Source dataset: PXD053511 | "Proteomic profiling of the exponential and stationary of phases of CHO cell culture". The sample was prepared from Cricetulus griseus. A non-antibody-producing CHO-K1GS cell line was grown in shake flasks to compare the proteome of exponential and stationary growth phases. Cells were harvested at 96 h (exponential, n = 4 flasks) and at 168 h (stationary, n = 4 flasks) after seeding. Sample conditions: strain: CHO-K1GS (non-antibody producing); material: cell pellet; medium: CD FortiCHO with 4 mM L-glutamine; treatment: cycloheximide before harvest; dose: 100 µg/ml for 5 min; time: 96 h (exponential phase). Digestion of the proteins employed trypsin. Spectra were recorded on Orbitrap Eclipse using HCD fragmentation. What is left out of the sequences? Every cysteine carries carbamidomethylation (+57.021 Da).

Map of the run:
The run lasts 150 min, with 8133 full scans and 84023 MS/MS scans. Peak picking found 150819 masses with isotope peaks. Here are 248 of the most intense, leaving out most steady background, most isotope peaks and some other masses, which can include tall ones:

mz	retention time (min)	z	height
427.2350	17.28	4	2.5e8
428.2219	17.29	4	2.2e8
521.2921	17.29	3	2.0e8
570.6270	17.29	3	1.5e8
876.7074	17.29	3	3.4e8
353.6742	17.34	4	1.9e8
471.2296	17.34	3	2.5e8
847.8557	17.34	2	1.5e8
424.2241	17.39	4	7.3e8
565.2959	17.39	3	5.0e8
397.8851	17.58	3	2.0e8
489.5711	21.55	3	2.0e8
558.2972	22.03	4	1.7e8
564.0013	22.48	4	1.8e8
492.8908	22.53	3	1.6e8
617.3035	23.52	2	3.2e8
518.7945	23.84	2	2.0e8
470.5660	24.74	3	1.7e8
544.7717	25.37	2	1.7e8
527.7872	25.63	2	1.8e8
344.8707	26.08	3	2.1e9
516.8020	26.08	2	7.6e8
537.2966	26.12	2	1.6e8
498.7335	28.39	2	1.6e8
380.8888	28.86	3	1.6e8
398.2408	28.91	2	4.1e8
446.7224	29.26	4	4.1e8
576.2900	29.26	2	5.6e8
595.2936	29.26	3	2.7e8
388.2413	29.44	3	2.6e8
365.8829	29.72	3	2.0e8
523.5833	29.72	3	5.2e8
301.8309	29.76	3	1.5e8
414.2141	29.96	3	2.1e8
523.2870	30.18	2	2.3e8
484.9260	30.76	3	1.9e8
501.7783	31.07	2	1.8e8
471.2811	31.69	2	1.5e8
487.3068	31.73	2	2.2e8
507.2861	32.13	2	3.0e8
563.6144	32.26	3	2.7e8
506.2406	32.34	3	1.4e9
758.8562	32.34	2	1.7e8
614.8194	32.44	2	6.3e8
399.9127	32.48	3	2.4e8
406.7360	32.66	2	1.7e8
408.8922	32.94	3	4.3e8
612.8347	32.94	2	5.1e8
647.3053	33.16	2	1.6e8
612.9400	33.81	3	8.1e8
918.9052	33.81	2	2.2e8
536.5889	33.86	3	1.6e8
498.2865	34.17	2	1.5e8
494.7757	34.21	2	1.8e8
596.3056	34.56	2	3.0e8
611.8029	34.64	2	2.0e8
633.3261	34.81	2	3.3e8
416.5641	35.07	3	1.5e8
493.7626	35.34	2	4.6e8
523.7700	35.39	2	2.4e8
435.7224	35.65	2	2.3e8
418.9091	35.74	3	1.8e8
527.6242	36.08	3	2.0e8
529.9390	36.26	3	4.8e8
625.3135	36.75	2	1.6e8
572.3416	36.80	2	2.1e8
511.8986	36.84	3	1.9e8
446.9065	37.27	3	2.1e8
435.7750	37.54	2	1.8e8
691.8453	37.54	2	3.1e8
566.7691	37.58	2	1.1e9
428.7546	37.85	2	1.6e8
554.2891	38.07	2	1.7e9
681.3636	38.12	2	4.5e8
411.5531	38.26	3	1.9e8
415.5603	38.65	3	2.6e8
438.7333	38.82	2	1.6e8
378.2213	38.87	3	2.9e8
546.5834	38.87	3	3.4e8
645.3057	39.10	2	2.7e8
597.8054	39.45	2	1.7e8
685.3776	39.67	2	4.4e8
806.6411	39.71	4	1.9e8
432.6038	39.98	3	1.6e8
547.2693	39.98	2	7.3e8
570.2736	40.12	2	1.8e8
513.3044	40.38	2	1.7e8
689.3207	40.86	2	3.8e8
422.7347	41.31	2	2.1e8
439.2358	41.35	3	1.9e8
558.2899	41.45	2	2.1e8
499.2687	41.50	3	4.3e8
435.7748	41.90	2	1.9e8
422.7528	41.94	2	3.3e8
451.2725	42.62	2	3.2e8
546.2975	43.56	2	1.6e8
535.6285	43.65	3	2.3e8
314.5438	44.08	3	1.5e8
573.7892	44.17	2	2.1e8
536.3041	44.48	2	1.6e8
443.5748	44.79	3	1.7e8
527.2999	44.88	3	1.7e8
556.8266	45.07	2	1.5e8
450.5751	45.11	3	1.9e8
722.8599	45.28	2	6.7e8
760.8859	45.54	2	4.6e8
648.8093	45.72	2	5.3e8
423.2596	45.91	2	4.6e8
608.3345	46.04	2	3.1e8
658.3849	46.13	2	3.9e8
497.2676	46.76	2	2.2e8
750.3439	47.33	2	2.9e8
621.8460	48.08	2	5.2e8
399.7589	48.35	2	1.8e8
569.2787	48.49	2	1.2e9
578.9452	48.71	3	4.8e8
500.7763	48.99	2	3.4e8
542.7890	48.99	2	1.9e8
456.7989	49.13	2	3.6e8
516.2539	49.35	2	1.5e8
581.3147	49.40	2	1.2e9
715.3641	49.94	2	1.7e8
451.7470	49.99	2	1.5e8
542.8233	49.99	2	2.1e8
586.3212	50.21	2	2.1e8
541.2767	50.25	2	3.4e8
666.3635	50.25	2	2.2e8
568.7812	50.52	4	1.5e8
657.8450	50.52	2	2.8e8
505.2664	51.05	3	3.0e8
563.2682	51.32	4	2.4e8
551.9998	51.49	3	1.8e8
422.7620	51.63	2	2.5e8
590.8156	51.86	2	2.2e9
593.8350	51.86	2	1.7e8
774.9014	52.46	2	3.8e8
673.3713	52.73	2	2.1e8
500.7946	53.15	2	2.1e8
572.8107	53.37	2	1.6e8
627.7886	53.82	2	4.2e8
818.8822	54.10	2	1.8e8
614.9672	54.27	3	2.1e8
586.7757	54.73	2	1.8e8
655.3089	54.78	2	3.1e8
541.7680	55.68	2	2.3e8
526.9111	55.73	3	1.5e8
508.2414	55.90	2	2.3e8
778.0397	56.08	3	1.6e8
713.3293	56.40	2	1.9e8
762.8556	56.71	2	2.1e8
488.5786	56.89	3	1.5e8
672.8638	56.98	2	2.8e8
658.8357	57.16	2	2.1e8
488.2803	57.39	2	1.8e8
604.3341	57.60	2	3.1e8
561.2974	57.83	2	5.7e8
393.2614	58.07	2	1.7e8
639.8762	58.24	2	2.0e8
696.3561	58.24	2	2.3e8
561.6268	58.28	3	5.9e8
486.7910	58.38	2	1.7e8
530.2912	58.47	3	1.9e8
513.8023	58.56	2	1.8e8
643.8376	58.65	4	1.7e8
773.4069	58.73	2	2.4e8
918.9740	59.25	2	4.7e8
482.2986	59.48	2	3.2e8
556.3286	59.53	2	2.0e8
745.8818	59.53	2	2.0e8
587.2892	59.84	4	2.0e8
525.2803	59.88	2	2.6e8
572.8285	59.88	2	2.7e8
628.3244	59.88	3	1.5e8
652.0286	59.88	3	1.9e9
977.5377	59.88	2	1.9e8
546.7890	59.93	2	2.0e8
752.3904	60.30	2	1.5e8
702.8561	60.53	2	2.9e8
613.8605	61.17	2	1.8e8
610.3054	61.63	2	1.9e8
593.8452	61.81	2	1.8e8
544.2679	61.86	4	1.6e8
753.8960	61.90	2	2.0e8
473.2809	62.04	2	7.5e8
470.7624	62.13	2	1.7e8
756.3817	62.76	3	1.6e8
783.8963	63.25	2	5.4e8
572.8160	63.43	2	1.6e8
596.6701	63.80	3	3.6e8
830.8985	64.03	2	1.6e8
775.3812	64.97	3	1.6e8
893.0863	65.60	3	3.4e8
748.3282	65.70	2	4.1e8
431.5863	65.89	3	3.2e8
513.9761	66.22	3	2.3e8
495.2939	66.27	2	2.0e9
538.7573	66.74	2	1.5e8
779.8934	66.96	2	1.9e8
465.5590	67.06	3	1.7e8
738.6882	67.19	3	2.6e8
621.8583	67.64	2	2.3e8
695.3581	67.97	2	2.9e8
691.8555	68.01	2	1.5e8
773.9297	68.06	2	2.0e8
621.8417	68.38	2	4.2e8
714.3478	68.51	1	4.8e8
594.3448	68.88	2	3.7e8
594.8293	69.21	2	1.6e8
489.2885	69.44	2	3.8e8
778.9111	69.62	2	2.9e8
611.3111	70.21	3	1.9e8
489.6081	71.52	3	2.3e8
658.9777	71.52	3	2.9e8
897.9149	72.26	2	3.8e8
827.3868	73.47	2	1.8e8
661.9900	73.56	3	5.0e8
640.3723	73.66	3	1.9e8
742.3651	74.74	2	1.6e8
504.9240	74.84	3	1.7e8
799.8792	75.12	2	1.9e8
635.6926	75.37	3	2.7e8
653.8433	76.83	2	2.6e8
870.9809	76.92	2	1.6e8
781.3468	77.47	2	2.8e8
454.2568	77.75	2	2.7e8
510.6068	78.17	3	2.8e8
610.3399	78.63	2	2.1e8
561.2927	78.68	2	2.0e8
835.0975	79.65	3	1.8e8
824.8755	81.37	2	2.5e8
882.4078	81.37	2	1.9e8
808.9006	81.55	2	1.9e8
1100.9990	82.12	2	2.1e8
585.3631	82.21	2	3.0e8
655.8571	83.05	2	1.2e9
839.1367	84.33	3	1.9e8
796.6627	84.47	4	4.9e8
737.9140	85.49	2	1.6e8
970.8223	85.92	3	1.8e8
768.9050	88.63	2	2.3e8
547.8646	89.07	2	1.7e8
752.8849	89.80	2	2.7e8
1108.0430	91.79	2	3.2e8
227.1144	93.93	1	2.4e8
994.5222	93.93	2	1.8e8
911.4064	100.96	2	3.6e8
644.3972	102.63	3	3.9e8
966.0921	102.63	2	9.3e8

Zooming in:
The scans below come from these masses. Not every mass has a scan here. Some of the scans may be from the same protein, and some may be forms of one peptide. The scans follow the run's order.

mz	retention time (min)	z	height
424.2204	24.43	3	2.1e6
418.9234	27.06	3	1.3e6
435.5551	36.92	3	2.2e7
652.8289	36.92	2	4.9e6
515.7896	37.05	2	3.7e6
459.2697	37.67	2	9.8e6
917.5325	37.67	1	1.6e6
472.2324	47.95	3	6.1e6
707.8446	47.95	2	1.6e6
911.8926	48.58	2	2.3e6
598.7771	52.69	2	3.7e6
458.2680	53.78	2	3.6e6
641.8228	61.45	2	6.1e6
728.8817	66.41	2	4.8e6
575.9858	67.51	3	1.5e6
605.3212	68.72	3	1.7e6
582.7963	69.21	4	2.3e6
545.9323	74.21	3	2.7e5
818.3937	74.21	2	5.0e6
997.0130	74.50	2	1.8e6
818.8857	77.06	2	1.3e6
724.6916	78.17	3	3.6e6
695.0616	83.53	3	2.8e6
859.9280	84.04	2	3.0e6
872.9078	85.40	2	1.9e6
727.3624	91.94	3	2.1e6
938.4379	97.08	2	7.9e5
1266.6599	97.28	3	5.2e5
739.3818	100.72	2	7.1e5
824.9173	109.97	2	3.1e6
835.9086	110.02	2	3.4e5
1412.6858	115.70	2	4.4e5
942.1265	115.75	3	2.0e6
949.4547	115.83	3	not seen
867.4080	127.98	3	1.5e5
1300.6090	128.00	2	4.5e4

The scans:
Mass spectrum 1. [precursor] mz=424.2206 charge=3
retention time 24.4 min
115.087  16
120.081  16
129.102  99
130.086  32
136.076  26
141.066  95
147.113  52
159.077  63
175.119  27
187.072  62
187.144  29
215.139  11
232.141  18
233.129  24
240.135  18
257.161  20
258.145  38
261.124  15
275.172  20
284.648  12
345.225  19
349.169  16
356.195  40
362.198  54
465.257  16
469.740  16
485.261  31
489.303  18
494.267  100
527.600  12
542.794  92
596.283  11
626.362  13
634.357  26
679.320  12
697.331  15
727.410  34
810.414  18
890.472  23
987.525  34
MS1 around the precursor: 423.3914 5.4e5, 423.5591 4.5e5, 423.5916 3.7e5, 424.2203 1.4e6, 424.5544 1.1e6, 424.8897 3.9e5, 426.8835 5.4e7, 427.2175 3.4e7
Peptide call: ADPPYTHTIQK (99%)
Marked peaks: y1-H2O (129.102), y1-NH3 (130.086), imm. Y (136.076), y1 (147.113), a2 (159.077), b2 (187.072), internal-TI-CO (187.144), internal-TI (215.139), internal-PY-CO (233.129), y2-H2O (257.161), y2-NH3 (258.145), internal-PY (261.124), y2 (275.172), y9³⁺ (362.198), y8-H2O²⁺ (485.261), y4 (489.303), y8²⁺ (494.267), y9²⁺ (542.794), internal-PPYTH (596.283), y5 (626.362), internal-PPYTHT (697.331), y6 (727.410), y7 (890.472), y8 (987.525)

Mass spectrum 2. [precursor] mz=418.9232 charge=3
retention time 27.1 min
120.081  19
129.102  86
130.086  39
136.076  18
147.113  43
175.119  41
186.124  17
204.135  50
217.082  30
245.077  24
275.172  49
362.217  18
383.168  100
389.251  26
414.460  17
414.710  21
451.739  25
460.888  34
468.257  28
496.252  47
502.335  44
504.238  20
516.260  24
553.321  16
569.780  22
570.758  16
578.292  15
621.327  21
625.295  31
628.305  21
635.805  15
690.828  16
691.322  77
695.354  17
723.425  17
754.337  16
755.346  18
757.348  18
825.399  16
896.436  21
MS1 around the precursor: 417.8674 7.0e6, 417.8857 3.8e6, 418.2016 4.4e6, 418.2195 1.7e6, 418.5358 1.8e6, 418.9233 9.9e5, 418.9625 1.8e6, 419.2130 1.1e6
Peptide call: KKGPGEGVLTLR (90%)
Marked peaks: b2²⁺ (129.102), y1 (175.119), y3-H2O²⁺ (186.124), y3 (389.251), y4 (502.335)

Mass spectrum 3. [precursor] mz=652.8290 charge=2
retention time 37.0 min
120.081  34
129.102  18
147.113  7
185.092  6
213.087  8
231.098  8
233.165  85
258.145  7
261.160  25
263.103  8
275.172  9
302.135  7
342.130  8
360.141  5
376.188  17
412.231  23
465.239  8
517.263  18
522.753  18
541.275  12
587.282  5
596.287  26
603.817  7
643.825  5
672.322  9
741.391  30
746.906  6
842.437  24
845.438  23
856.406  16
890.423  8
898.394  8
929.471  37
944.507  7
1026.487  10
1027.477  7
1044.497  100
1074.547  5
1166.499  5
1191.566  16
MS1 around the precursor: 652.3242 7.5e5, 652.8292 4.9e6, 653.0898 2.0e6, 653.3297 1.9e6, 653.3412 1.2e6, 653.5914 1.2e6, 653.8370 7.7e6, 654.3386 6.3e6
Peptide call: LFDSTSLEHQK (99%)
Marked peaks: imm. F (120.081), y1-H2O (129.102), y1 (147.113), a2 (233.165), y2-NH3 (258.145), b2 (261.160), internal-FD (263.103), y2 (275.172), b3 (376.188), y3 (412.231), y8²⁺ (465.239), y9²⁺ (522.753), y4 (541.275), y10-H2O²⁺ (587.282), y10²⁺ (596.287), precursor-H2O²⁺ (643.825), y6 (741.391), y7 (842.437), y8 (929.471), y9-H2O (1026.487), y9-NH3 (1027.477), y9 (1044.497), y10 (1191.566)

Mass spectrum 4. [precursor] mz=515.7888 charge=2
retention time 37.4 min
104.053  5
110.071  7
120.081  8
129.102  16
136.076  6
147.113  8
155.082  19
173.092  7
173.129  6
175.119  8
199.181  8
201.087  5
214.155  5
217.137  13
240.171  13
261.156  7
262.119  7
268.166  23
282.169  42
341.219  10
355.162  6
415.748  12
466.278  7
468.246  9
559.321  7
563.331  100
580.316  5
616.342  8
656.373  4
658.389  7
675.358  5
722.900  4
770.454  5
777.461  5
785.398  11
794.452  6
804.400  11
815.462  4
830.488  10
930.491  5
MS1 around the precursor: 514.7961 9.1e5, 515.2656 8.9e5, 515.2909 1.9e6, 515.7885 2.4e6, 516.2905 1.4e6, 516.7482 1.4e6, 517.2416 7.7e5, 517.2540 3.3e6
Peptide call: AEPGIPPPPR (99%)
Marked peaks: internal-PG (155.082), a2 (173.092), y1 (175.119), b2 (201.087), internal-PGI (268.166), y5²⁺ (282.169), b4 (355.162), y8²⁺ (415.748), y4 (466.278), b5 (468.246), internal-PGIPPP (559.321), y5 (563.331), y8 (830.488)

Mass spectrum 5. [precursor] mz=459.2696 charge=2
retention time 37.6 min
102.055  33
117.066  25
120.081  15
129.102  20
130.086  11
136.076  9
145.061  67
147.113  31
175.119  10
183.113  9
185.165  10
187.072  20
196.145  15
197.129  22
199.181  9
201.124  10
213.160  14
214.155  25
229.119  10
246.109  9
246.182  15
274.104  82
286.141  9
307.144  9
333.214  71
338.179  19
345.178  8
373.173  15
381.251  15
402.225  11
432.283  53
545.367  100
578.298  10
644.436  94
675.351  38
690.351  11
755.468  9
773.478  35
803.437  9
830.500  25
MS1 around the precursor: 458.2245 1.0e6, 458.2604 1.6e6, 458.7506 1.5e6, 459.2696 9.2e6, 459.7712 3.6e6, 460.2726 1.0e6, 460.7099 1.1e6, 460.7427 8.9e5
Peptide call: SGEVLVSVK (99%)
Marked peaks: imm. E (102.055), a2 (117.066), y1-H2O (129.102), y1-NH3 (130.086), b2 (145.061), y1 (147.113), internal-VL-CO (185.165), internal-GE (187.072), internal-EV-CO (201.124), internal-VL (213.160), internal-EV (229.119), a3 (246.109), y2 (246.182), b3 (274.104), internal-GEV (286.141), y3 (333.214), a4 (345.178), b4 (373.173), y4 (432.283), y5 (545.367), y6 (644.436), y7-H2O (755.468), y7 (773.478), y8 (830.500)

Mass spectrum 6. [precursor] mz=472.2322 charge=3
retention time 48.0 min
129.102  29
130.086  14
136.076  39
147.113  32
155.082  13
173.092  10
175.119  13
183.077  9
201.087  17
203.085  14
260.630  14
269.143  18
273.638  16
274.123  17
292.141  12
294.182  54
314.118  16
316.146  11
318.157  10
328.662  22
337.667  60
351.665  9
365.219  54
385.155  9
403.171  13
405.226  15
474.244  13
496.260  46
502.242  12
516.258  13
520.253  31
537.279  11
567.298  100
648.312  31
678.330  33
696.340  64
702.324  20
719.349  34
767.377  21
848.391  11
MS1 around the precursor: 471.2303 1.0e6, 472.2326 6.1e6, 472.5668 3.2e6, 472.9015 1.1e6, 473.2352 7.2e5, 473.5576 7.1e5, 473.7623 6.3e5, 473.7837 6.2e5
Peptide call: GPHLDQAEAMAFK (99%)
Marked peaks: y1-H2O (129.102), y1-NH3 (130.086), y1 (147.113), b2 (155.082), internal-AE-CO (173.092), internal-AE-H2O (183.077), internal-AE (201.087), internal-AM (203.085), b5²⁺ (260.630), internal-AMA (274.123), b3 (292.141), y2 (294.182), b6-NH3²⁺ (316.146), b7-NH3²⁺ (351.665), y3 (365.219), b4 (405.226), y4 (496.260), b5-H2O (502.242), b5 (520.253), y5 (567.298), b6 (648.312), y6-H2O (678.330), y6 (696.340), b7-NH3 (702.324), b7 (719.349), y7 (767.377), b8 (848.391)

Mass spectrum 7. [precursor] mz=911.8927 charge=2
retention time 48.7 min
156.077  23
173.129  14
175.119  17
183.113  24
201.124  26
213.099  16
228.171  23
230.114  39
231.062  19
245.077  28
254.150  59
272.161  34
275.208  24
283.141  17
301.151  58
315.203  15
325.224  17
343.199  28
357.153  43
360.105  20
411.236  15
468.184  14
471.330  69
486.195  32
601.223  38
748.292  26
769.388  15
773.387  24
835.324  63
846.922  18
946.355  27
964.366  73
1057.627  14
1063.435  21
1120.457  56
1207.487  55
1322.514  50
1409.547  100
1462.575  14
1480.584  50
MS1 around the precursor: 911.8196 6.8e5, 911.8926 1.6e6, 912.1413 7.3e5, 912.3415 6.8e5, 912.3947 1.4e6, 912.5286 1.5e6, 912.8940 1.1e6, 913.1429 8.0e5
Peptide call: ISAAASDSGVESFDEGSGH (99%)
Marked peaks: y1 (156.077), a2 (173.129), b2-H2O (183.113), b2 (201.124), y2 (213.099), internal-SAA (230.114), internal-DE (245.077), b3-H2O (254.150), b3 (272.161), internal-SAAA (301.151), a4 (315.203), b4 (343.199), y4 (357.153), y5-H2O (468.184), y5 (486.195), y6 (601.223), y7 (748.292), y8 (835.324), y9-H2O (946.355), y9 (964.366), y10 (1063.435), y11 (1120.457), y12 (1207.487), y13 (1322.514), y14 (1409.547), y15-H2O (1462.575), y15 (1480.584)

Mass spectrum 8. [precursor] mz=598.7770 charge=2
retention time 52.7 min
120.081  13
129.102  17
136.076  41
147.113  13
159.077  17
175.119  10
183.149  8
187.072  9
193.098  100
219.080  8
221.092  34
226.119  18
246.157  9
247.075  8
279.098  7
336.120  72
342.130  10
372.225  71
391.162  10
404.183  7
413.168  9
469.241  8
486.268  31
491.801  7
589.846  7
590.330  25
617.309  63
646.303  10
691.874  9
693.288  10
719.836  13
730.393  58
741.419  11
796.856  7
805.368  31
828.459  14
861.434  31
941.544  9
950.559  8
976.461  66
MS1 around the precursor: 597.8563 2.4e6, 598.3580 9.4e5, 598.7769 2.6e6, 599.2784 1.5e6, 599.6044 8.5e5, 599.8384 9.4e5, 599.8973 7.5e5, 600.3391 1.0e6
Peptide call: GYDMLMNPQK (99%)
Marked peaks: y1-H2O (129.102), imm. Y (136.076), y1 (147.113), a2 (193.098), internal-DM-CO (219.080), b2 (221.092), internal-PQ (226.119), internal-DM (247.075), internal-YD (279.098), b3 (336.120), y3 (372.225), y4-NH3 (469.241), y4 (486.268), y5 (617.309), y6 (730.393), y7 (861.434), y8 (976.461)

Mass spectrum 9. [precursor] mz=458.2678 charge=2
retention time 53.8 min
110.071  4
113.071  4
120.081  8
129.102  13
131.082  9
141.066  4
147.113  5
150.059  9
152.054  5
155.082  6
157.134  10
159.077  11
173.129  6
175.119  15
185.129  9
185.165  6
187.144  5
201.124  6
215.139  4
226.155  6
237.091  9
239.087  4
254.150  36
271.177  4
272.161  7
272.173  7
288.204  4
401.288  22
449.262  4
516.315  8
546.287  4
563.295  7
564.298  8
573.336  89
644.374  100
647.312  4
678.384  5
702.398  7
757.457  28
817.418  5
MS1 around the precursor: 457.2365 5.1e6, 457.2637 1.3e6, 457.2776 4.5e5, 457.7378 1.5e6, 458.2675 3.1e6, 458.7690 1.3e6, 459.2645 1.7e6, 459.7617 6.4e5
Peptide call: GTLAGDILR (99%)
Marked peaks: a2 (131.082), b2-H2O (141.066), internal-LA-CO (157.134), b2 (159.077), y1 (175.119), internal-LA (185.129), internal-TL-CO (187.144), internal-TL (215.139), b3-H2O (254.150), y2-NH3 (271.177), b3 (272.161), y2 (288.204), y3 (401.288), precursor-H2O²⁺ (449.262), y4 (516.315), y5 (573.336), y6 (644.374), y7 (757.457)

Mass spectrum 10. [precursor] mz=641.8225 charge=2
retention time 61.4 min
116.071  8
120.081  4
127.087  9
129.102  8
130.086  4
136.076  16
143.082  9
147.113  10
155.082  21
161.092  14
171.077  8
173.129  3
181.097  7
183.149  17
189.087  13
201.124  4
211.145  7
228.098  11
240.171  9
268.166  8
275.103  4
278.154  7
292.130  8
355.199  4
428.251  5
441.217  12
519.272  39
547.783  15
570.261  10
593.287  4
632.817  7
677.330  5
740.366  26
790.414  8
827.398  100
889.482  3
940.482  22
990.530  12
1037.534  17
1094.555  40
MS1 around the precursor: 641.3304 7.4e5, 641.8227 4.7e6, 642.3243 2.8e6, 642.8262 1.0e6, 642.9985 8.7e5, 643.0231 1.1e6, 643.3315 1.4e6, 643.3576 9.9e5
Peptide call: STGPISVAEYMK (99%)
Marked peaks: internal-GP-CO (127.087), y1-H2O (129.102), y1-NH3 (130.086), imm. Y (136.076), y1 (147.113), internal-GP (155.082), a2 (161.092), b2-H2O (171.077), internal-IS-CO (173.129), internal-PI-CO (183.149), b2 (189.087), internal-IS (201.124), internal-PI (211.145), b3-H2O (228.098), internal-GPI (268.166), y2 (278.154), internal-GPIS (355.199), y3 (441.217), y9²⁺ (519.272), y10²⁺ (547.783), y4 (570.261), precursor-H2O²⁺ (632.817), y6 (740.366), y7 (827.398), y8 (940.482), y9 (1037.534), y10 (1094.555)

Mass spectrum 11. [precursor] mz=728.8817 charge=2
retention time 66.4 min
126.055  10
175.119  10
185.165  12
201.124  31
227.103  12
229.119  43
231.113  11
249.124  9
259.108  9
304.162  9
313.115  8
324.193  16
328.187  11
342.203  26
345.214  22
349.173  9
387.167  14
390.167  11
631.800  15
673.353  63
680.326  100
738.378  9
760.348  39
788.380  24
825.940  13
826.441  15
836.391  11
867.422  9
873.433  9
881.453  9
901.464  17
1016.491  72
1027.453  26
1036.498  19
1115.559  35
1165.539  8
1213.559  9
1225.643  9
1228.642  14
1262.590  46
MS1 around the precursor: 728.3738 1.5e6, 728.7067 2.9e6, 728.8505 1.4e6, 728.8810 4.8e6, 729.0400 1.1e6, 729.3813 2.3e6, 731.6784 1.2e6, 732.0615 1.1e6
Peptide call: EVLVDIDPQVSDK (99%)
Marked peaks: a2 (201.124), b2 (229.119), b3-H2O (324.193), internal-LVD (328.187), b3 (342.203), y3 (349.173), y6 (673.353), y7 (788.380), y8 (901.464), y9 (1016.491), y10 (1115.559), y11 (1228.642)
Another precursor seems to contribute: ENSVCEFLDSTR/2 at m/z 728.82, with y1 (175.119), y6 (738.378), y7 (867.422), y8 (1027.453), y10 (1213.559)

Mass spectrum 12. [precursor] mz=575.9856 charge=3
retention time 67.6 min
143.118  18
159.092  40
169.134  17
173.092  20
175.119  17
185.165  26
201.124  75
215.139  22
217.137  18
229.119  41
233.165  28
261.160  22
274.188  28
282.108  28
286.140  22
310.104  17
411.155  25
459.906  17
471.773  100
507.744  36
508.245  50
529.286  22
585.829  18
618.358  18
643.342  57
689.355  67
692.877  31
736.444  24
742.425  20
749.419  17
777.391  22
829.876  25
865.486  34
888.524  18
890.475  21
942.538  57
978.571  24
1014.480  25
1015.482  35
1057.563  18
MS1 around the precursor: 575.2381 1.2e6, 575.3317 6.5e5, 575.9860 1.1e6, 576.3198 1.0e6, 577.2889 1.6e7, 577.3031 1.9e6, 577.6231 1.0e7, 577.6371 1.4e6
Compared with scan 11, this peptide measures about 269.19 Da heavier. Recurring here: scan 11's b2. Shifted by that mass: that scan's y3 to 618.358 (y5 here), y6 to 942.538 (y8 here), y7 to 1057.563 (y9 here).
Peptide call: EVLVDIDPQVSDKLR (99%)
Marked peaks: y1 (175.119), a2 (201.124), b2 (229.119), y8²⁺ (471.773), y9²⁺ (529.286), y10²⁺ (585.829), y5 (618.358), y11²⁺ (643.342), y12²⁺ (692.877), y13²⁺ (749.419), y8 (942.538), y9 (1057.563)

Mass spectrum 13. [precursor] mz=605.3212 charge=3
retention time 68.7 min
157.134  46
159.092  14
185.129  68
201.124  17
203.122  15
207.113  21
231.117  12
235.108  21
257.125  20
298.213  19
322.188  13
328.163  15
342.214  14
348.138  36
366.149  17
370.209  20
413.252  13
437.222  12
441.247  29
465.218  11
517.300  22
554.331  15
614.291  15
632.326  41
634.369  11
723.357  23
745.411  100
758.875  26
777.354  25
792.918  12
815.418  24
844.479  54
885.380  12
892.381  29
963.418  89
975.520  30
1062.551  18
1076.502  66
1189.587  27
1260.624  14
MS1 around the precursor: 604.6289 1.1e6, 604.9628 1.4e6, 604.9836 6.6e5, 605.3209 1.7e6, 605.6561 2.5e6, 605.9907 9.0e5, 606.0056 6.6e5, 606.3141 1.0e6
Peptide call: IALAGGAALIADYGHDGTK (99%)
Marked peaks: a2 (157.134), b2 (185.129), internal-AGGA (257.125), b3 (298.213), b7 (554.331), y6 (614.291), y15²⁺ (723.357), y16²⁺ (758.875), y7 (777.354), y17²⁺ (815.418), y8 (892.381), y9 (963.418), y10 (1076.502), y11 (1189.587), y12 (1260.624)

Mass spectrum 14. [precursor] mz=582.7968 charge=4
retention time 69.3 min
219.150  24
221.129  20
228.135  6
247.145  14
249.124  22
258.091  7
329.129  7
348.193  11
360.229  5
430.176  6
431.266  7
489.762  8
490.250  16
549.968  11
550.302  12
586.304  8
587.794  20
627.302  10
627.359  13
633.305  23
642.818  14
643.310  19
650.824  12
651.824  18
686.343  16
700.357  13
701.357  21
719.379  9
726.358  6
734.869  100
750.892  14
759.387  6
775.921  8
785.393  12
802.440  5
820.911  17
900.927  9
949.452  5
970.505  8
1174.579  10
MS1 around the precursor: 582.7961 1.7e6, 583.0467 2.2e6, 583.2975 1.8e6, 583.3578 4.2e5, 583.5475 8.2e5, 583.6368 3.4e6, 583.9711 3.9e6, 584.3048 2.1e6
Peptide call: FVLAPCATPAEAFIQHDERR (99%)
Marked peaks: a2 (219.150), b2 (247.145), internal-PC (258.091), internal-APC (329.129), b3 (360.229), internal-PCAT (430.176), b4 (431.266), y12³⁺ (490.250), y9²⁺ (586.304), y16³⁺ (633.305), y10²⁺ (650.824), y11²⁺ (686.343), y12-NH3²⁺ (726.358), y12²⁺ (734.869), b7 (759.387), y13²⁺ (785.393), y14²⁺ (820.911), y15²⁺ (900.927), y16²⁺ (949.452)

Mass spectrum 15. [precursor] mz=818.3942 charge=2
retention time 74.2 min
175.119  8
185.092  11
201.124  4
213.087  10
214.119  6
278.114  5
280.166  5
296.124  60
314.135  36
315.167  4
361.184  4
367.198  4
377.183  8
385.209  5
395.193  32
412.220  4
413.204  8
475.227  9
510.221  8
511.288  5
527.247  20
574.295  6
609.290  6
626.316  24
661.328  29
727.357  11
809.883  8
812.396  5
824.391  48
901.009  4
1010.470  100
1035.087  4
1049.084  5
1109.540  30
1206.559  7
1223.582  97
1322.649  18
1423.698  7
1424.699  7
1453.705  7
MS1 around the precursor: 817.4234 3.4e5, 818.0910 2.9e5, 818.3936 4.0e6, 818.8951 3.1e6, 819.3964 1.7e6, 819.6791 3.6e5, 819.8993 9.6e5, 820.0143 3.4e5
Peptide call: DPTVNVWYSVNGER (99%)
Marked peaks: y1 (175.119), a2 (185.092), internal-TV (201.124), b2 (213.087), internal-VN (214.119), b3-H2O (296.124), b3 (314.135), internal-TVN (315.167), y3 (361.184), a4 (385.209), b4-H2O (395.193), internal-PTVN (412.220), b4 (413.204), y4 (475.227), b5-NH3 (510.221), internal-PTVNV (511.288), b5 (527.247), y5 (574.295), b6-NH3 (609.290), b6 (626.316), y6 (661.328), precursor-NH3²⁺ (809.883), b7 (812.396), y7 (824.391), y8 (1010.470), y9 (1109.540), y10-NH3 (1206.559), y10 (1223.582), y11 (1322.649), y12 (1423.698), y12 M+1 (1424.699)

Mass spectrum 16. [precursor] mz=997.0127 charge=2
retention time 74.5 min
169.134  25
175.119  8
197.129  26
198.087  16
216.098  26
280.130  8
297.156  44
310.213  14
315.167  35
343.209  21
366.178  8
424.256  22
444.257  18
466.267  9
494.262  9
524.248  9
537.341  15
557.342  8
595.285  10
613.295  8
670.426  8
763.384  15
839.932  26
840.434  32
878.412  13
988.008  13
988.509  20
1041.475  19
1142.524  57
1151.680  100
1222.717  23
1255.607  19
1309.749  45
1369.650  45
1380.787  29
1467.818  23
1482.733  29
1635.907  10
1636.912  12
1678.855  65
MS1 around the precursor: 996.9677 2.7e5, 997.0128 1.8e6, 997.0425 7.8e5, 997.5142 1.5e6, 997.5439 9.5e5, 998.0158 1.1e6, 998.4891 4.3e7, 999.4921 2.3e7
Peptide call: QSVPVINITYDSTAEEVK (99%)
Marked peaks: internal-VP-CO (169.134), internal-VP (197.129), b2-H2O (198.087), b2 (216.098), b3-H2O (297.156), internal-PVI (310.213), b3 (315.167), internal-PVIN (424.256), b5-NH3 (494.262), internal-PVINI (537.341), y7 (763.384), y15²⁺ (839.932), y15²⁺ M+1 (840.434), y8 (878.412), precursor-H2O²⁺ (988.008), precursor-H2O²⁺ M+1 (988.509), y9 (1041.475), y10 (1142.524), y11 (1255.607), y12 (1369.650), y13 (1482.733), y15 (1678.855)
Another precursor seems to contribute: AAASGPASASAPAAEILLTPAR/2 at m/z 997.04, with y1 (175.119), y3 (343.209), y4 (444.257), y5 (557.342), b8 (613.295), y6 (670.426), y11 (1151.680), y12 (1222.717), y13 (1309.749), y14 (1380.787), y15 (1467.818), y17 (1635.907)

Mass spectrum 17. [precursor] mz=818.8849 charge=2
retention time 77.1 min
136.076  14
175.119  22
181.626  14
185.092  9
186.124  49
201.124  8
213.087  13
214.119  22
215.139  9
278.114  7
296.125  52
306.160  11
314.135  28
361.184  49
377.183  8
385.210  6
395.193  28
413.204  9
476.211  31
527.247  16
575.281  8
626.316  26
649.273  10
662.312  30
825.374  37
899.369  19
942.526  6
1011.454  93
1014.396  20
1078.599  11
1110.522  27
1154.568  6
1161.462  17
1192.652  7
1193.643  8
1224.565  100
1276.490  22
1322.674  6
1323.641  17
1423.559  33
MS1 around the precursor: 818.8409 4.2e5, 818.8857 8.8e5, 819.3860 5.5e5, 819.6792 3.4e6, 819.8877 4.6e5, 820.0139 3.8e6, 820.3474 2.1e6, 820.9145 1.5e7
Compared with scan 15, the neutral mass is about 0.98 Da heavier. The peaks in common include scan 15's b2, b3, b4, b5, b6, y1 and y3. Moved by the same mass: that scan's y4 to 476.211, y5 to 575.281, y6 to 662.312, y7 to 825.374, y8 to 1011.454.
Peptide call: DPTVNVWYSVN[Deamidated]GER (99%)
Marked peaks: imm. Y (136.076), y1 (175.119), a2 (185.092), internal-VN-CO (186.124), internal-TV (201.124), b2 (213.087), internal-VN (214.119), b3-H2O (296.125), b3 (314.135), y3 (361.184), a4 (385.210), b4-H2O (395.193), b4 (413.204), y4 (476.211), b5 (527.247), y5 (575.281), b6 (626.316), y6 (662.312), y7 (825.374), y8 (1011.454), y9 (1110.522), y10 (1224.565), y11 (1323.641)

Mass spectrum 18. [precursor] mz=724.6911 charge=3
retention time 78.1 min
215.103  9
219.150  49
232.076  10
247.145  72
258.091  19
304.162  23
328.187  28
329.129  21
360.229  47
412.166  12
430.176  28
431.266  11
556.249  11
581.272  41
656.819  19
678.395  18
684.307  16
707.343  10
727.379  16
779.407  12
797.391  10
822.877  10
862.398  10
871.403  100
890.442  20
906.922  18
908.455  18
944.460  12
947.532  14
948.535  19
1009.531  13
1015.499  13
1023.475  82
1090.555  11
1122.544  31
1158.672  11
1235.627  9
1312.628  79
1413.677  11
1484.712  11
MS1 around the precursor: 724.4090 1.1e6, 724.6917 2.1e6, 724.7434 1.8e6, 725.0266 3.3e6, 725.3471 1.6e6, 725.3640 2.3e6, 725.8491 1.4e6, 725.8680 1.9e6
Compared with scan 14, the neutral mass is about 156.11 Da lighter. Shared peaks include that scan's b2, b3 and b4. Shifted by that mass, divided by the ion's charge: that scan's y12²⁺ to 656.819 (y11²⁺ here), y13²⁺ to 707.343 (y12²⁺ here), y15²⁺ to 822.877 (y14²⁺ here), y16²⁺ to 871.403 (y15²⁺ here).
Peptide call: FVLAPCATPAEAFIQHDER (99%)
Marked peaks: a2 (219.150), internal-CA (232.076), b2 (247.145), internal-PC (258.091), y2 (304.162), internal-APC (329.129), b3 (360.229), internal-PCAT (430.176), b4 (431.266), y4 (556.249), y11²⁺ (656.819), y5 (684.307), y12²⁺ (707.343), y6 (797.391), y14²⁺ (822.877), y15-H2O²⁺ (862.398), y15²⁺ (871.403), y16²⁺ (906.922), y7 (944.460), y8 (1015.499), y11 (1312.628), y12 (1413.677), y13 (1484.712)
Another precursor seems to contribute: VDLVDENFTELR/2 at m/z 725.37, with b2 (215.103), b3 (328.187), y6 (779.407), y7 (908.455), y8 (1023.475), y9 (1122.544), y10 (1235.627)

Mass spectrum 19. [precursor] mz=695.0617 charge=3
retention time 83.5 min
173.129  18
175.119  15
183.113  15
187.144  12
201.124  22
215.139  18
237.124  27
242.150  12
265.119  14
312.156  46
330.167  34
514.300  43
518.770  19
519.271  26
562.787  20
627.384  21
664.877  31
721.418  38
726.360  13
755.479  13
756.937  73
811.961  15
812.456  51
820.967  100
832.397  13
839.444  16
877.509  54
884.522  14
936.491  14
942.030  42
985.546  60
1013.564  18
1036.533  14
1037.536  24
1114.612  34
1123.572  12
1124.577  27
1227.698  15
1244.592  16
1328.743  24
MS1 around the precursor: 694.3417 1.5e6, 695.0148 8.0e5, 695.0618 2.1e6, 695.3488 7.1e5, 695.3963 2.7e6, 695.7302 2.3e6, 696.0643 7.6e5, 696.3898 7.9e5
Peptide call: LSEIQALTLTEEKLPLER (99%)
Marked peaks: a2 (173.129), y1 (175.119), b2-H2O (183.113), internal-LT-CO (187.144), b2 (201.124), internal-LT (215.139), internal-IQ (242.150), b3-H2O (312.156), b3 (330.167), y4 (514.300), y5 (627.384), y11²⁺ (664.877), y12²⁺ (721.418), y6 (755.479), y13²⁺ (756.937), y14-H2O²⁺ (811.961), y14-NH3²⁺ (812.456), y14²⁺ (820.967), y15²⁺ (877.509), y7 (884.522), y16²⁺ (942.030), y17²⁺ (985.546), y8 (1013.564), y9 (1114.612), y10 (1227.698), y11 (1328.743)

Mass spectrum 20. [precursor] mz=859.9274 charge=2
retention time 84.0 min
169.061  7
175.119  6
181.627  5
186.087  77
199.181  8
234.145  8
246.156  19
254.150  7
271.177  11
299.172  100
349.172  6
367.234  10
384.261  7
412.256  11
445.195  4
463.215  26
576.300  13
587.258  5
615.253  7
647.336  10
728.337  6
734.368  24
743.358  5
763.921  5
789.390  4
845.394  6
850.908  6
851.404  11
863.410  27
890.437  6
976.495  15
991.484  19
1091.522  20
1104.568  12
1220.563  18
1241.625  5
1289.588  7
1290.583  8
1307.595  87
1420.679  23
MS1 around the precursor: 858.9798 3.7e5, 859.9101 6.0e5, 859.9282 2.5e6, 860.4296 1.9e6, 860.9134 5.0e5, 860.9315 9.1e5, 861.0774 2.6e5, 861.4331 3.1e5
Peptide call: ANLISEDIESAINDSK (99%)
Marked peaks: b2-NH3 (169.061), b2 (186.087), y2 (234.145), a3 (271.177), b3 (299.172), y3 (349.172), a4 (384.261), b4 (412.256), internal-ISED (445.195), y4 (463.215), y5 (576.300), y6 (647.336), y7 (734.368), b7 (743.358), y8-H2O (845.394), y8 (863.410), y9 (976.495), y10 (1091.522), y11 (1220.563), y12-H2O (1289.588), y12-H2O M+1 (1290.583), y12 (1307.595), y13 (1420.679)
Another precursor seems to contribute: DTFNHLTTWLEDAR/2 at m/z 859.91, with y1 (175.119), y2 (246.156), b5 (615.253), b6 (728.337), y6 (789.390), y7 (890.437), y8 (991.484), y9 (1104.568), y10 (1241.625)

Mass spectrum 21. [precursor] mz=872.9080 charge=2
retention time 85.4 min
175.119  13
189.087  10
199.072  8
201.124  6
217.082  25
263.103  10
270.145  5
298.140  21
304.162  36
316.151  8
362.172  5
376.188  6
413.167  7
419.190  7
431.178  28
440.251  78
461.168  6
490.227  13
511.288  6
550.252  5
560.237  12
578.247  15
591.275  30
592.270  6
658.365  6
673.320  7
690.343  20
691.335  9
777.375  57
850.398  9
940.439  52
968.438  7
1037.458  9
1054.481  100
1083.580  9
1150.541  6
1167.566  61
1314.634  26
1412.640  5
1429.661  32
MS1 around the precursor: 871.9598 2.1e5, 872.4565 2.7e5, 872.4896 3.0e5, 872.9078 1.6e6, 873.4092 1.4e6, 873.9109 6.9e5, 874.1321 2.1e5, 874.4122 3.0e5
Peptide call: DTVDFLNYSVTADER (99%)
Marked peaks: y1 (175.119), a2 (189.087), b2-H2O (199.072), internal-TV (201.124), b2 (217.082), internal-DF (263.103), b3-H2O (298.140), y2 (304.162), b3 (316.151), internal-VDF (362.172), internal-DFL (376.188), b4-H2O (413.167), y3 (419.190), b4 (431.178), y4 (490.227), a5 (550.252), b5-H2O (560.237), b5 (578.247), y5 (591.275), b6-H2O (673.320), y6 (690.343), b6 (691.335), y7 (777.375), y8 (940.439), b8 (968.438), b9-H2O (1037.458), y9 (1054.481), y10-NH3 (1150.541), y10 (1167.566), y11 (1314.634), y12-NH3 (1412.640), y12 (1429.661)

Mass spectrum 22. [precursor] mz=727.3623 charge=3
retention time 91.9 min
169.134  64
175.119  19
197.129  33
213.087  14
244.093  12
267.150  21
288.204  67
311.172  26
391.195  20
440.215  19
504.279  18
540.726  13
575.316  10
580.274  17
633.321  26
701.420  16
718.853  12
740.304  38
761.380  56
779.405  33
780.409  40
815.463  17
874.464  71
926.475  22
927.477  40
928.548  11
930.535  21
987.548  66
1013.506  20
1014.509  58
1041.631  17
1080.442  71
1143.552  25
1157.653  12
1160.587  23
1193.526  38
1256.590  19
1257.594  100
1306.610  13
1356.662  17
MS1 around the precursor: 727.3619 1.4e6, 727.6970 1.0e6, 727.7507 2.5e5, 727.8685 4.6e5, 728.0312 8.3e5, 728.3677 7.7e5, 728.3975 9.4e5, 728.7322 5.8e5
Peptide call: DHVEVCPDAGIIIQELSER (99%)
Marked peaks: y1 (175.119), internal-DAG (244.093), y3 (391.195), y4 (504.279), b10²⁺ (540.726), b5 (580.274), y5 (633.321), b6 (740.304), y6 (761.380), y7 (874.464), y8 (987.548), b10 (1080.442), y10 (1157.653), b11 (1193.526), b12 (1306.610)
Another precursor seems to contribute: ASIPATSAVQNVLINPSLIGSK/3 at m/z 727.42, with y7 (701.420), y8 (815.463), y9 (928.548), y10 (1041.631)

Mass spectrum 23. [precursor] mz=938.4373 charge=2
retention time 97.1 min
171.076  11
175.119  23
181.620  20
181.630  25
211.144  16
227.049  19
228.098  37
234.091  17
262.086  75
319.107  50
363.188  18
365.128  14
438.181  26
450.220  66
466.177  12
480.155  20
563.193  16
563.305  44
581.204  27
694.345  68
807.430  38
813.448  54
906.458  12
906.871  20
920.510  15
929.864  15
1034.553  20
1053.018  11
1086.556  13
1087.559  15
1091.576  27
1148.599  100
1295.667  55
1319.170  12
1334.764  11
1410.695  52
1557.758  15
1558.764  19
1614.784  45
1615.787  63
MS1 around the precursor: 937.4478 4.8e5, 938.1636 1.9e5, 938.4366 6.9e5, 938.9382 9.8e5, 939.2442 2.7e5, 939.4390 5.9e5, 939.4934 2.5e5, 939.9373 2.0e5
Peptide call: TCGFDFGGNIIMLSTDK (99%)
Marked peaks: a2 (234.091), b2 (262.086), b3 (319.107), y3 (363.188), internal-CGF (365.128), a4 (438.181), y4 (450.220), b4 (466.177), internal-CGFD (480.155), b5-H2O (563.193), y5 (563.305), b5 (581.204), y6 (694.345), y7 (807.430), y8 (920.510), y9 (1034.553), y10 (1091.576), y11 (1148.599), y12 (1295.667), y13 (1410.695), y14 (1557.758), y14 M+1 (1558.764), y15 (1614.784), y15 M+1 (1615.787)

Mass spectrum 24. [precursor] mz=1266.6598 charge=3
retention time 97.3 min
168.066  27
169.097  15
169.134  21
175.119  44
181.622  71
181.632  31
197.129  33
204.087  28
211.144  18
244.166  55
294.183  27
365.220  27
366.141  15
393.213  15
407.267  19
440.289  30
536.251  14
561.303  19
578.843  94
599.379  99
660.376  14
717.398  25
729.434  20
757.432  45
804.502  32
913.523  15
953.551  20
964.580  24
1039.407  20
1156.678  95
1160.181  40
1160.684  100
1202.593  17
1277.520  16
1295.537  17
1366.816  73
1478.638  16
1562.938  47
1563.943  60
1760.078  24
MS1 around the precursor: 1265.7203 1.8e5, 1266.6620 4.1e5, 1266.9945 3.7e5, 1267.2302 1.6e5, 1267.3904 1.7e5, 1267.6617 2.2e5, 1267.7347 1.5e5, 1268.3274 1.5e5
Peptide call: MEYGPSSADTPSAPSPPPTPAPVPVPLPPSAPAPVPVPK picked at isotope +1 (60%) / anything else (40%)
Marked peaks: y2 (244.166), internal-PVP (294.183), internal-PAPV (365.220), internal-PPPT (393.213), internal-PVPL (407.267), y4 (440.289), internal-PPPTPA (561.303), y12²⁺ (578.843), y8 (804.502), b10 (1039.407), y12 (1156.678), y24²⁺ (1160.181), y24²⁺ M+1 (1160.684), y14 (1366.816), y16 (1562.938), y16 M+1 (1563.943)

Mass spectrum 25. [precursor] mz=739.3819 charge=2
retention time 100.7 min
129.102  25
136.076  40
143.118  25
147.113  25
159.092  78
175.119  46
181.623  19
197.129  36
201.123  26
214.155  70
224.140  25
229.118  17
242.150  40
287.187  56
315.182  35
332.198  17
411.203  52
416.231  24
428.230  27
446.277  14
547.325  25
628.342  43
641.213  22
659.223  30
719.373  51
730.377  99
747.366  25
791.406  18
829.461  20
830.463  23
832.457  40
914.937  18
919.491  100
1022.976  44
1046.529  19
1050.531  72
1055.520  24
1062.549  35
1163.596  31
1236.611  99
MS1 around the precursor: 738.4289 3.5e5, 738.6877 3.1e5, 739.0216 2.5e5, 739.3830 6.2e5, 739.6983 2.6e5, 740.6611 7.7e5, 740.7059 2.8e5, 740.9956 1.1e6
Peptide call: QLWMSLGDTWLK (99%)
Marked peaks: y1-H2O (129.102), y1 (147.113), imm. W (159.092), internal-SL (201.123), a2 (214.155), b2-H2O (224.140), b2 (242.150), b3-NH3 (411.203), b3 (428.230), y3 (446.277), y4 (547.325), y6 (719.373), precursor-H2O²⁺ (730.377), y7 (832.457), y8 (919.491), y9 (1050.531), y10 (1236.611)

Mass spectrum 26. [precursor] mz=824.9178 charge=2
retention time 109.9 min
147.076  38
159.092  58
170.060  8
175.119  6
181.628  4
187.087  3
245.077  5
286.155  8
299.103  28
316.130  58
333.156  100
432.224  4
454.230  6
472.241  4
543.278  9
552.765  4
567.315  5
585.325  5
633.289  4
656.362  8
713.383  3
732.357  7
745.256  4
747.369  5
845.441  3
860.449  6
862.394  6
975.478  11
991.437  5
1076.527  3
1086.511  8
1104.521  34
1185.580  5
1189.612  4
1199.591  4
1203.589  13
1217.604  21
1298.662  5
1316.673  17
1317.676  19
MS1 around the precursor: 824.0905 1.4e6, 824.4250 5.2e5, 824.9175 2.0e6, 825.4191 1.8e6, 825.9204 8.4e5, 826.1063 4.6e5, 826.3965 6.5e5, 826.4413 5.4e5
Peptide call: IPTSSVAGFDELVWQ (99%)
Marked peaks: y1 (147.076), imm. W (159.092), internal-DE (245.077), internal-VW (286.155), y2-NH3 (316.130), y2 (333.156), y3 (432.224), internal-PTSSV (472.241), internal-PTSSVA (543.278), b6-H2O (567.315), b6 (585.325), b7 (656.362), b8 (713.383), b9 (860.449), b10 (975.478), a11 (1076.527), b11-H2O (1086.511), b11 (1104.521), a12 (1189.612), b12-H2O (1199.591), b12 (1217.604), b13-H2O (1298.662), b13 (1316.673), b13 M+1 (1317.676)

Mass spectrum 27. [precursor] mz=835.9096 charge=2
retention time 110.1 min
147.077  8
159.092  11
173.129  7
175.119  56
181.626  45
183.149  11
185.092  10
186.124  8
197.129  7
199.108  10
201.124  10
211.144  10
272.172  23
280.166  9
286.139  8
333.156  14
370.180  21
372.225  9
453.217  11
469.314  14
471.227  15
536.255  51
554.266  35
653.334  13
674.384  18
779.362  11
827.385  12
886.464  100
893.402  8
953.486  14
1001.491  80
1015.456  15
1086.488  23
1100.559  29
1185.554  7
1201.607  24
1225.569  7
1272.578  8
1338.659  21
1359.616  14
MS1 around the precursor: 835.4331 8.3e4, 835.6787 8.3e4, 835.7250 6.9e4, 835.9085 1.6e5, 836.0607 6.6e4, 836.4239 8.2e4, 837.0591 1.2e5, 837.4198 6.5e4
Compared with scan 26, the neutral mass is about 21.98 Da heavier. Shared peaks include that scan's y1 and y2. Shifted by that mass: scan 26's b13 to 1338.659.
Peptide call: IPTSSVAGFDELVWQ with a sodium ion in place of a proton (+21.982 Da); the site is not settled (90%)
Marked peaks: y1 (147.077), imm. W (159.092), a2 (183.149), b2 (211.144), y2 (333.156), precursor-NH3²⁺ (827.385), y8 (1015.456), y9 (1086.488), y10 (1185.554), y11 (1272.578), b13 (1338.659), y12 (1359.616)

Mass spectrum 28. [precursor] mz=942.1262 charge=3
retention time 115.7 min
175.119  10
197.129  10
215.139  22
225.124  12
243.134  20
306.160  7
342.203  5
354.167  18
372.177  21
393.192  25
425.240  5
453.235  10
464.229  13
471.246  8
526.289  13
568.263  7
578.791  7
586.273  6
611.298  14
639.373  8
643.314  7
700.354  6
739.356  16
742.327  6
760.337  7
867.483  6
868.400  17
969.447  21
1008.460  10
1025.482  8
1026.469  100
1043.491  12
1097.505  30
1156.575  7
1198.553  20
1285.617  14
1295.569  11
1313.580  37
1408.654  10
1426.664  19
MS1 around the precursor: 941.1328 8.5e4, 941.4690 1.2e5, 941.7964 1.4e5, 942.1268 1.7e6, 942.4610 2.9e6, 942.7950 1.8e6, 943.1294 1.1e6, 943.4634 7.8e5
Peptide call: EIEVDSSPSVLEILDTAGTEQFASMR (99%)
Marked peaks: y1 (175.119), a2 (215.139), b2-H2O (225.124), b2 (243.134), y2 (306.160), internal-IEV (342.203), b3-H2O (354.167), b3 (372.177), y3 (393.192), b4-H2O (453.235), y4 (464.229), b4 (471.246), internal-PSVLE (526.289), b5-H2O (568.263), b5 (586.273), y5 (611.298), internal-PSVLEI (639.373), y6 (739.356), b7-H2O (742.327), b7 (760.337), y7 (868.400), y8 (969.447), y9-H2O (1008.460), b10-H2O (1025.482), y9 (1026.469), b10 (1043.491), y10 (1097.505), b11 (1156.575), y11 (1198.553), b12 (1285.617), y12-H2O (1295.569), y12 (1313.580), y13-H2O (1408.654), y13 (1426.664)

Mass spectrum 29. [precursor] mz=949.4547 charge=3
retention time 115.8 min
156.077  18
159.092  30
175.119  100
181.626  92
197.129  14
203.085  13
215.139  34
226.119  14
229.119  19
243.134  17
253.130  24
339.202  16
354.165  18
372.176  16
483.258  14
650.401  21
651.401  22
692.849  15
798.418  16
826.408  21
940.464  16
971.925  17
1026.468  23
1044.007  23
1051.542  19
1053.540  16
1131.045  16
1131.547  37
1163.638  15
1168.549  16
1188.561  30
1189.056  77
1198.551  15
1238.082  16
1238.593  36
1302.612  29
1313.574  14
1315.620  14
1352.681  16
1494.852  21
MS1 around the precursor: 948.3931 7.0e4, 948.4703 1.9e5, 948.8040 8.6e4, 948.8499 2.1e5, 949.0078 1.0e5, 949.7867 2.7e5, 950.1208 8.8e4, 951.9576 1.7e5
Peptide call: EIEVDSSPSVLEILDTAGTEQFASMR with a sodium ion in place of a proton (+21.982 Da); the site is not settled (40%) / anything else (60%)
Marked peaks: y1 (175.119), a2 (215.139), b2 (243.134), b3-H2O (354.165), b3 (372.176), y9 (1026.468), y19²⁺ (1044.007), y21²⁺ (1131.045), y21²⁺ M+1 (1131.547), y22²⁺ (1188.561), y22²⁺ M+1 (1189.056), y11 (1198.551), y23²⁺ (1238.082), y23²⁺ M+1 (1238.593), y24²⁺ (1302.612), y12 (1313.574)

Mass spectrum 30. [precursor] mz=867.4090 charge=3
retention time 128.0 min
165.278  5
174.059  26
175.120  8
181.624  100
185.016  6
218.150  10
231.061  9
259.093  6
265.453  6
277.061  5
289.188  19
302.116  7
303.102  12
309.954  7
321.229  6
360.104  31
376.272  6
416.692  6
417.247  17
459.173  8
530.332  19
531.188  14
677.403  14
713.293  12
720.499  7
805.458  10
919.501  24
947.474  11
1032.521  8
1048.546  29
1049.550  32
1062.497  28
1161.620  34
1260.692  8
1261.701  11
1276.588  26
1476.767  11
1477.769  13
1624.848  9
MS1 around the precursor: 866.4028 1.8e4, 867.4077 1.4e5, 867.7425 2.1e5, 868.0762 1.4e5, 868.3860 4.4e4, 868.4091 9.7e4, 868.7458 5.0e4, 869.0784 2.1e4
Peptide call: [Acetyl]-MEGNGSIDMFSEVIENQFLQAAK (99%)
Marked peaks: b1 (174.059), y2 (218.150), y3 (289.188), b2 (303.102), y4 (417.247), y5 (530.332), b5 (531.188), y6 (677.403), b7-H2O (713.293), y7 (805.458), y8 (919.501), y9 (1048.546), y9 M+1 (1049.550), y10 (1161.620), y11 (1260.692), y11 M+1 (1261.701), y13 (1476.767), y13 M+1 (1477.769)

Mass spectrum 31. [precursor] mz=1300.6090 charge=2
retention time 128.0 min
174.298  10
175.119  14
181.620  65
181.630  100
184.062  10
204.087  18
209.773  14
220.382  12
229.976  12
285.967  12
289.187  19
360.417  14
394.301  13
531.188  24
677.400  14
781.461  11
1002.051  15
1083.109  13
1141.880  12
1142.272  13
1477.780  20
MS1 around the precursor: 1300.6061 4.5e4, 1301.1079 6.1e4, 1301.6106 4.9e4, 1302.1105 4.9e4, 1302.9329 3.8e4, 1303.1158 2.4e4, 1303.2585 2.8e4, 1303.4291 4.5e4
Same neutral mass as scan 30, at another charge and at about the same time. Shared peaks include scan 30's b5, y3 and y6.
Peptide call: [Acetyl]-MEGNGSIDMFSEVIENQFLQAAK (60%) / anything else (40%)
Marked peaks: y3 (289.187), b5 (531.188), y6 (677.400)

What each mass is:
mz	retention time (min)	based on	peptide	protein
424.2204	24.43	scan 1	ADPPYTHTIQK	Epidermal growth factor receptor kinase substrate 8 (A0A061I028)
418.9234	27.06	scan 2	KKGPGEGVLTLR	Epidermal growth factor receptor kinase substrate 8 (A0A061I028)
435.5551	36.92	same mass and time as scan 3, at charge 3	LFDSTSLEHQK	Eif3i
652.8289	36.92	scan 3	LFDSTSLEHQK	Eif3i
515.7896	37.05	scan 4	AEPGIPPPPR	Epidermal growth factor receptor kinase substrate 8 (A0A061I028)
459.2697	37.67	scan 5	SGEVLVSVK	Eif3i
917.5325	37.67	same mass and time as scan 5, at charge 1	SGEVLVSVK	Eif3i
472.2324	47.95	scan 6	GPHLDQAEAMAFK	Epidermal growth factor receptor kinase substrate 8 (A0A061I028)
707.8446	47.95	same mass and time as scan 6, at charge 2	GPHLDQAEAMAFK	Epidermal growth factor receptor kinase substrate 8 (A0A061I028)
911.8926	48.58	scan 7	ISAAASDSGVESFDEGSGH	Epidermal growth factor receptor kinase substrate 8 (A0A061I028)
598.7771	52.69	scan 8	GYDMLMNPQK	Ndufaf7
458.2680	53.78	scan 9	GTLAGDILR	Ndufaf7
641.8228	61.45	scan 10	STGPISVAEYMK	Ndufaf7
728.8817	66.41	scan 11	EVLVDIDPQVSDK	Ndufaf7
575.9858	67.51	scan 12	EVLVDIDPQVSDKLR	Ndufaf7
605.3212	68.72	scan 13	IALAGGAALIADYGHDGTK	Ndufaf7
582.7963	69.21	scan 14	FVLAPCATPAEAFIQHDERR	Ndufaf7
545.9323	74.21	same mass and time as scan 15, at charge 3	DPTVNVWYSVNGER	Eif3i
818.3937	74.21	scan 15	DPTVNVWYSVNGER	Eif3i
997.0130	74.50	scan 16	QSVPVINITYDSTAEEVK	Epidermal growth factor receptor kinase substrate 8 (A0A061I028)
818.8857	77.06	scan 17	DPTVNVWYSVN[Deamidated]GER	Eif3i
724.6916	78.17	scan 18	FVLAPCATPAEAFIQHDER	Ndufaf7
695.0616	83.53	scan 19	LSEIQALTLTEEKLPLER	Ndufaf7
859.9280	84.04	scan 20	ANLISEDIESAINDSK	Epidermal growth factor receptor kinase substrate 8 (A0A061I028)
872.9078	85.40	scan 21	DTVDFLNYSVTADER	Epidermal growth factor receptor kinase substrate 8 (A0A061I028)
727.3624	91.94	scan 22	DHVEVCPDAGIIIQELSER	Ndufaf7
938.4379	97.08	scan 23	TCGFDFGGNIIMLSTDK	Eif3i
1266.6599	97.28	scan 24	MEYGPSSADTPSAPSPPPTPAPVPVPLPPSAPAPVPVPK picked at isotope +1 (uncertain)	Epidermal growth factor receptor kinase substrate 8 (A0A061I028), if the peptide is right
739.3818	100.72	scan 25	QLWMSLGDTWLK	Epidermal growth factor receptor kinase substrate 8 (A0A061I028)
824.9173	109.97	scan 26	IPTSSVAGFDELVWQ	Ndufaf7
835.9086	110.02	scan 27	IPTSSVAGFDELVWQ, carrying a sodium ion in place of a proton (+21.982 Da) at an undetermined site	Ndufaf7
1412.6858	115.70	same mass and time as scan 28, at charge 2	EIEVDSSPSVLEILDTAGTEQFASMR	Rap2c
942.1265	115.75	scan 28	EIEVDSSPSVLEILDTAGTEQFASMR	Rap2c
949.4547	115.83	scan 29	EIEVDSSPSVLEILDTAGTEQFASMR and a sodium ion in place of a proton (+21.982 Da), position not fixed by the fragments (only a guess)	Rap2c, if the peptide is right
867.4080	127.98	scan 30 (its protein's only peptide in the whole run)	[Acetyl]-MEGNGSIDMFSEVIENQFLQAAK	Txndc9 (rests on one peptide)
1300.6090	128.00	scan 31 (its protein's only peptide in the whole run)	[Acetyl]-MEGNGSIDMFSEVIENQFLQAAK (uncertain)	Txndc9, if the peptide is right (rests on one peptide)

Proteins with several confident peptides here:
- Scans 1, 2, 4, 6, 7, 16, 20, 21 and 25: 9 peptides of Epidermal growth factor receptor kinase substrate 8 (H671_8g19417, A0A061I028). These scans cover residues 175-190, 207-216, 310-321, 391-417, 503-515, 599-609, 715-732 and 805-823 of its 823 residues. Scan 24 may belong here too.
- Scans 3, 5, 15, 17 and 23: 4 peptides of Eukaryotic translation initiation factor 3 subunit I (Eif3i, A0A8C2MPX7). These scans cover residues 40-53, 107-123, 186-194 and 223-233 of its 334 residues.
- Scans 8, 9, 10, 11, 12, 13, 14, 18, 19, 22, 26 and 27: 11 peptides of Protein arginine methyltransferase NDUFAF7 (Ndufaf7, A0A9J7GFV5). These scans cover residues 72-83, 147-155, 180-197, 254-326, 407-416 and 446-460 of its 460 residues.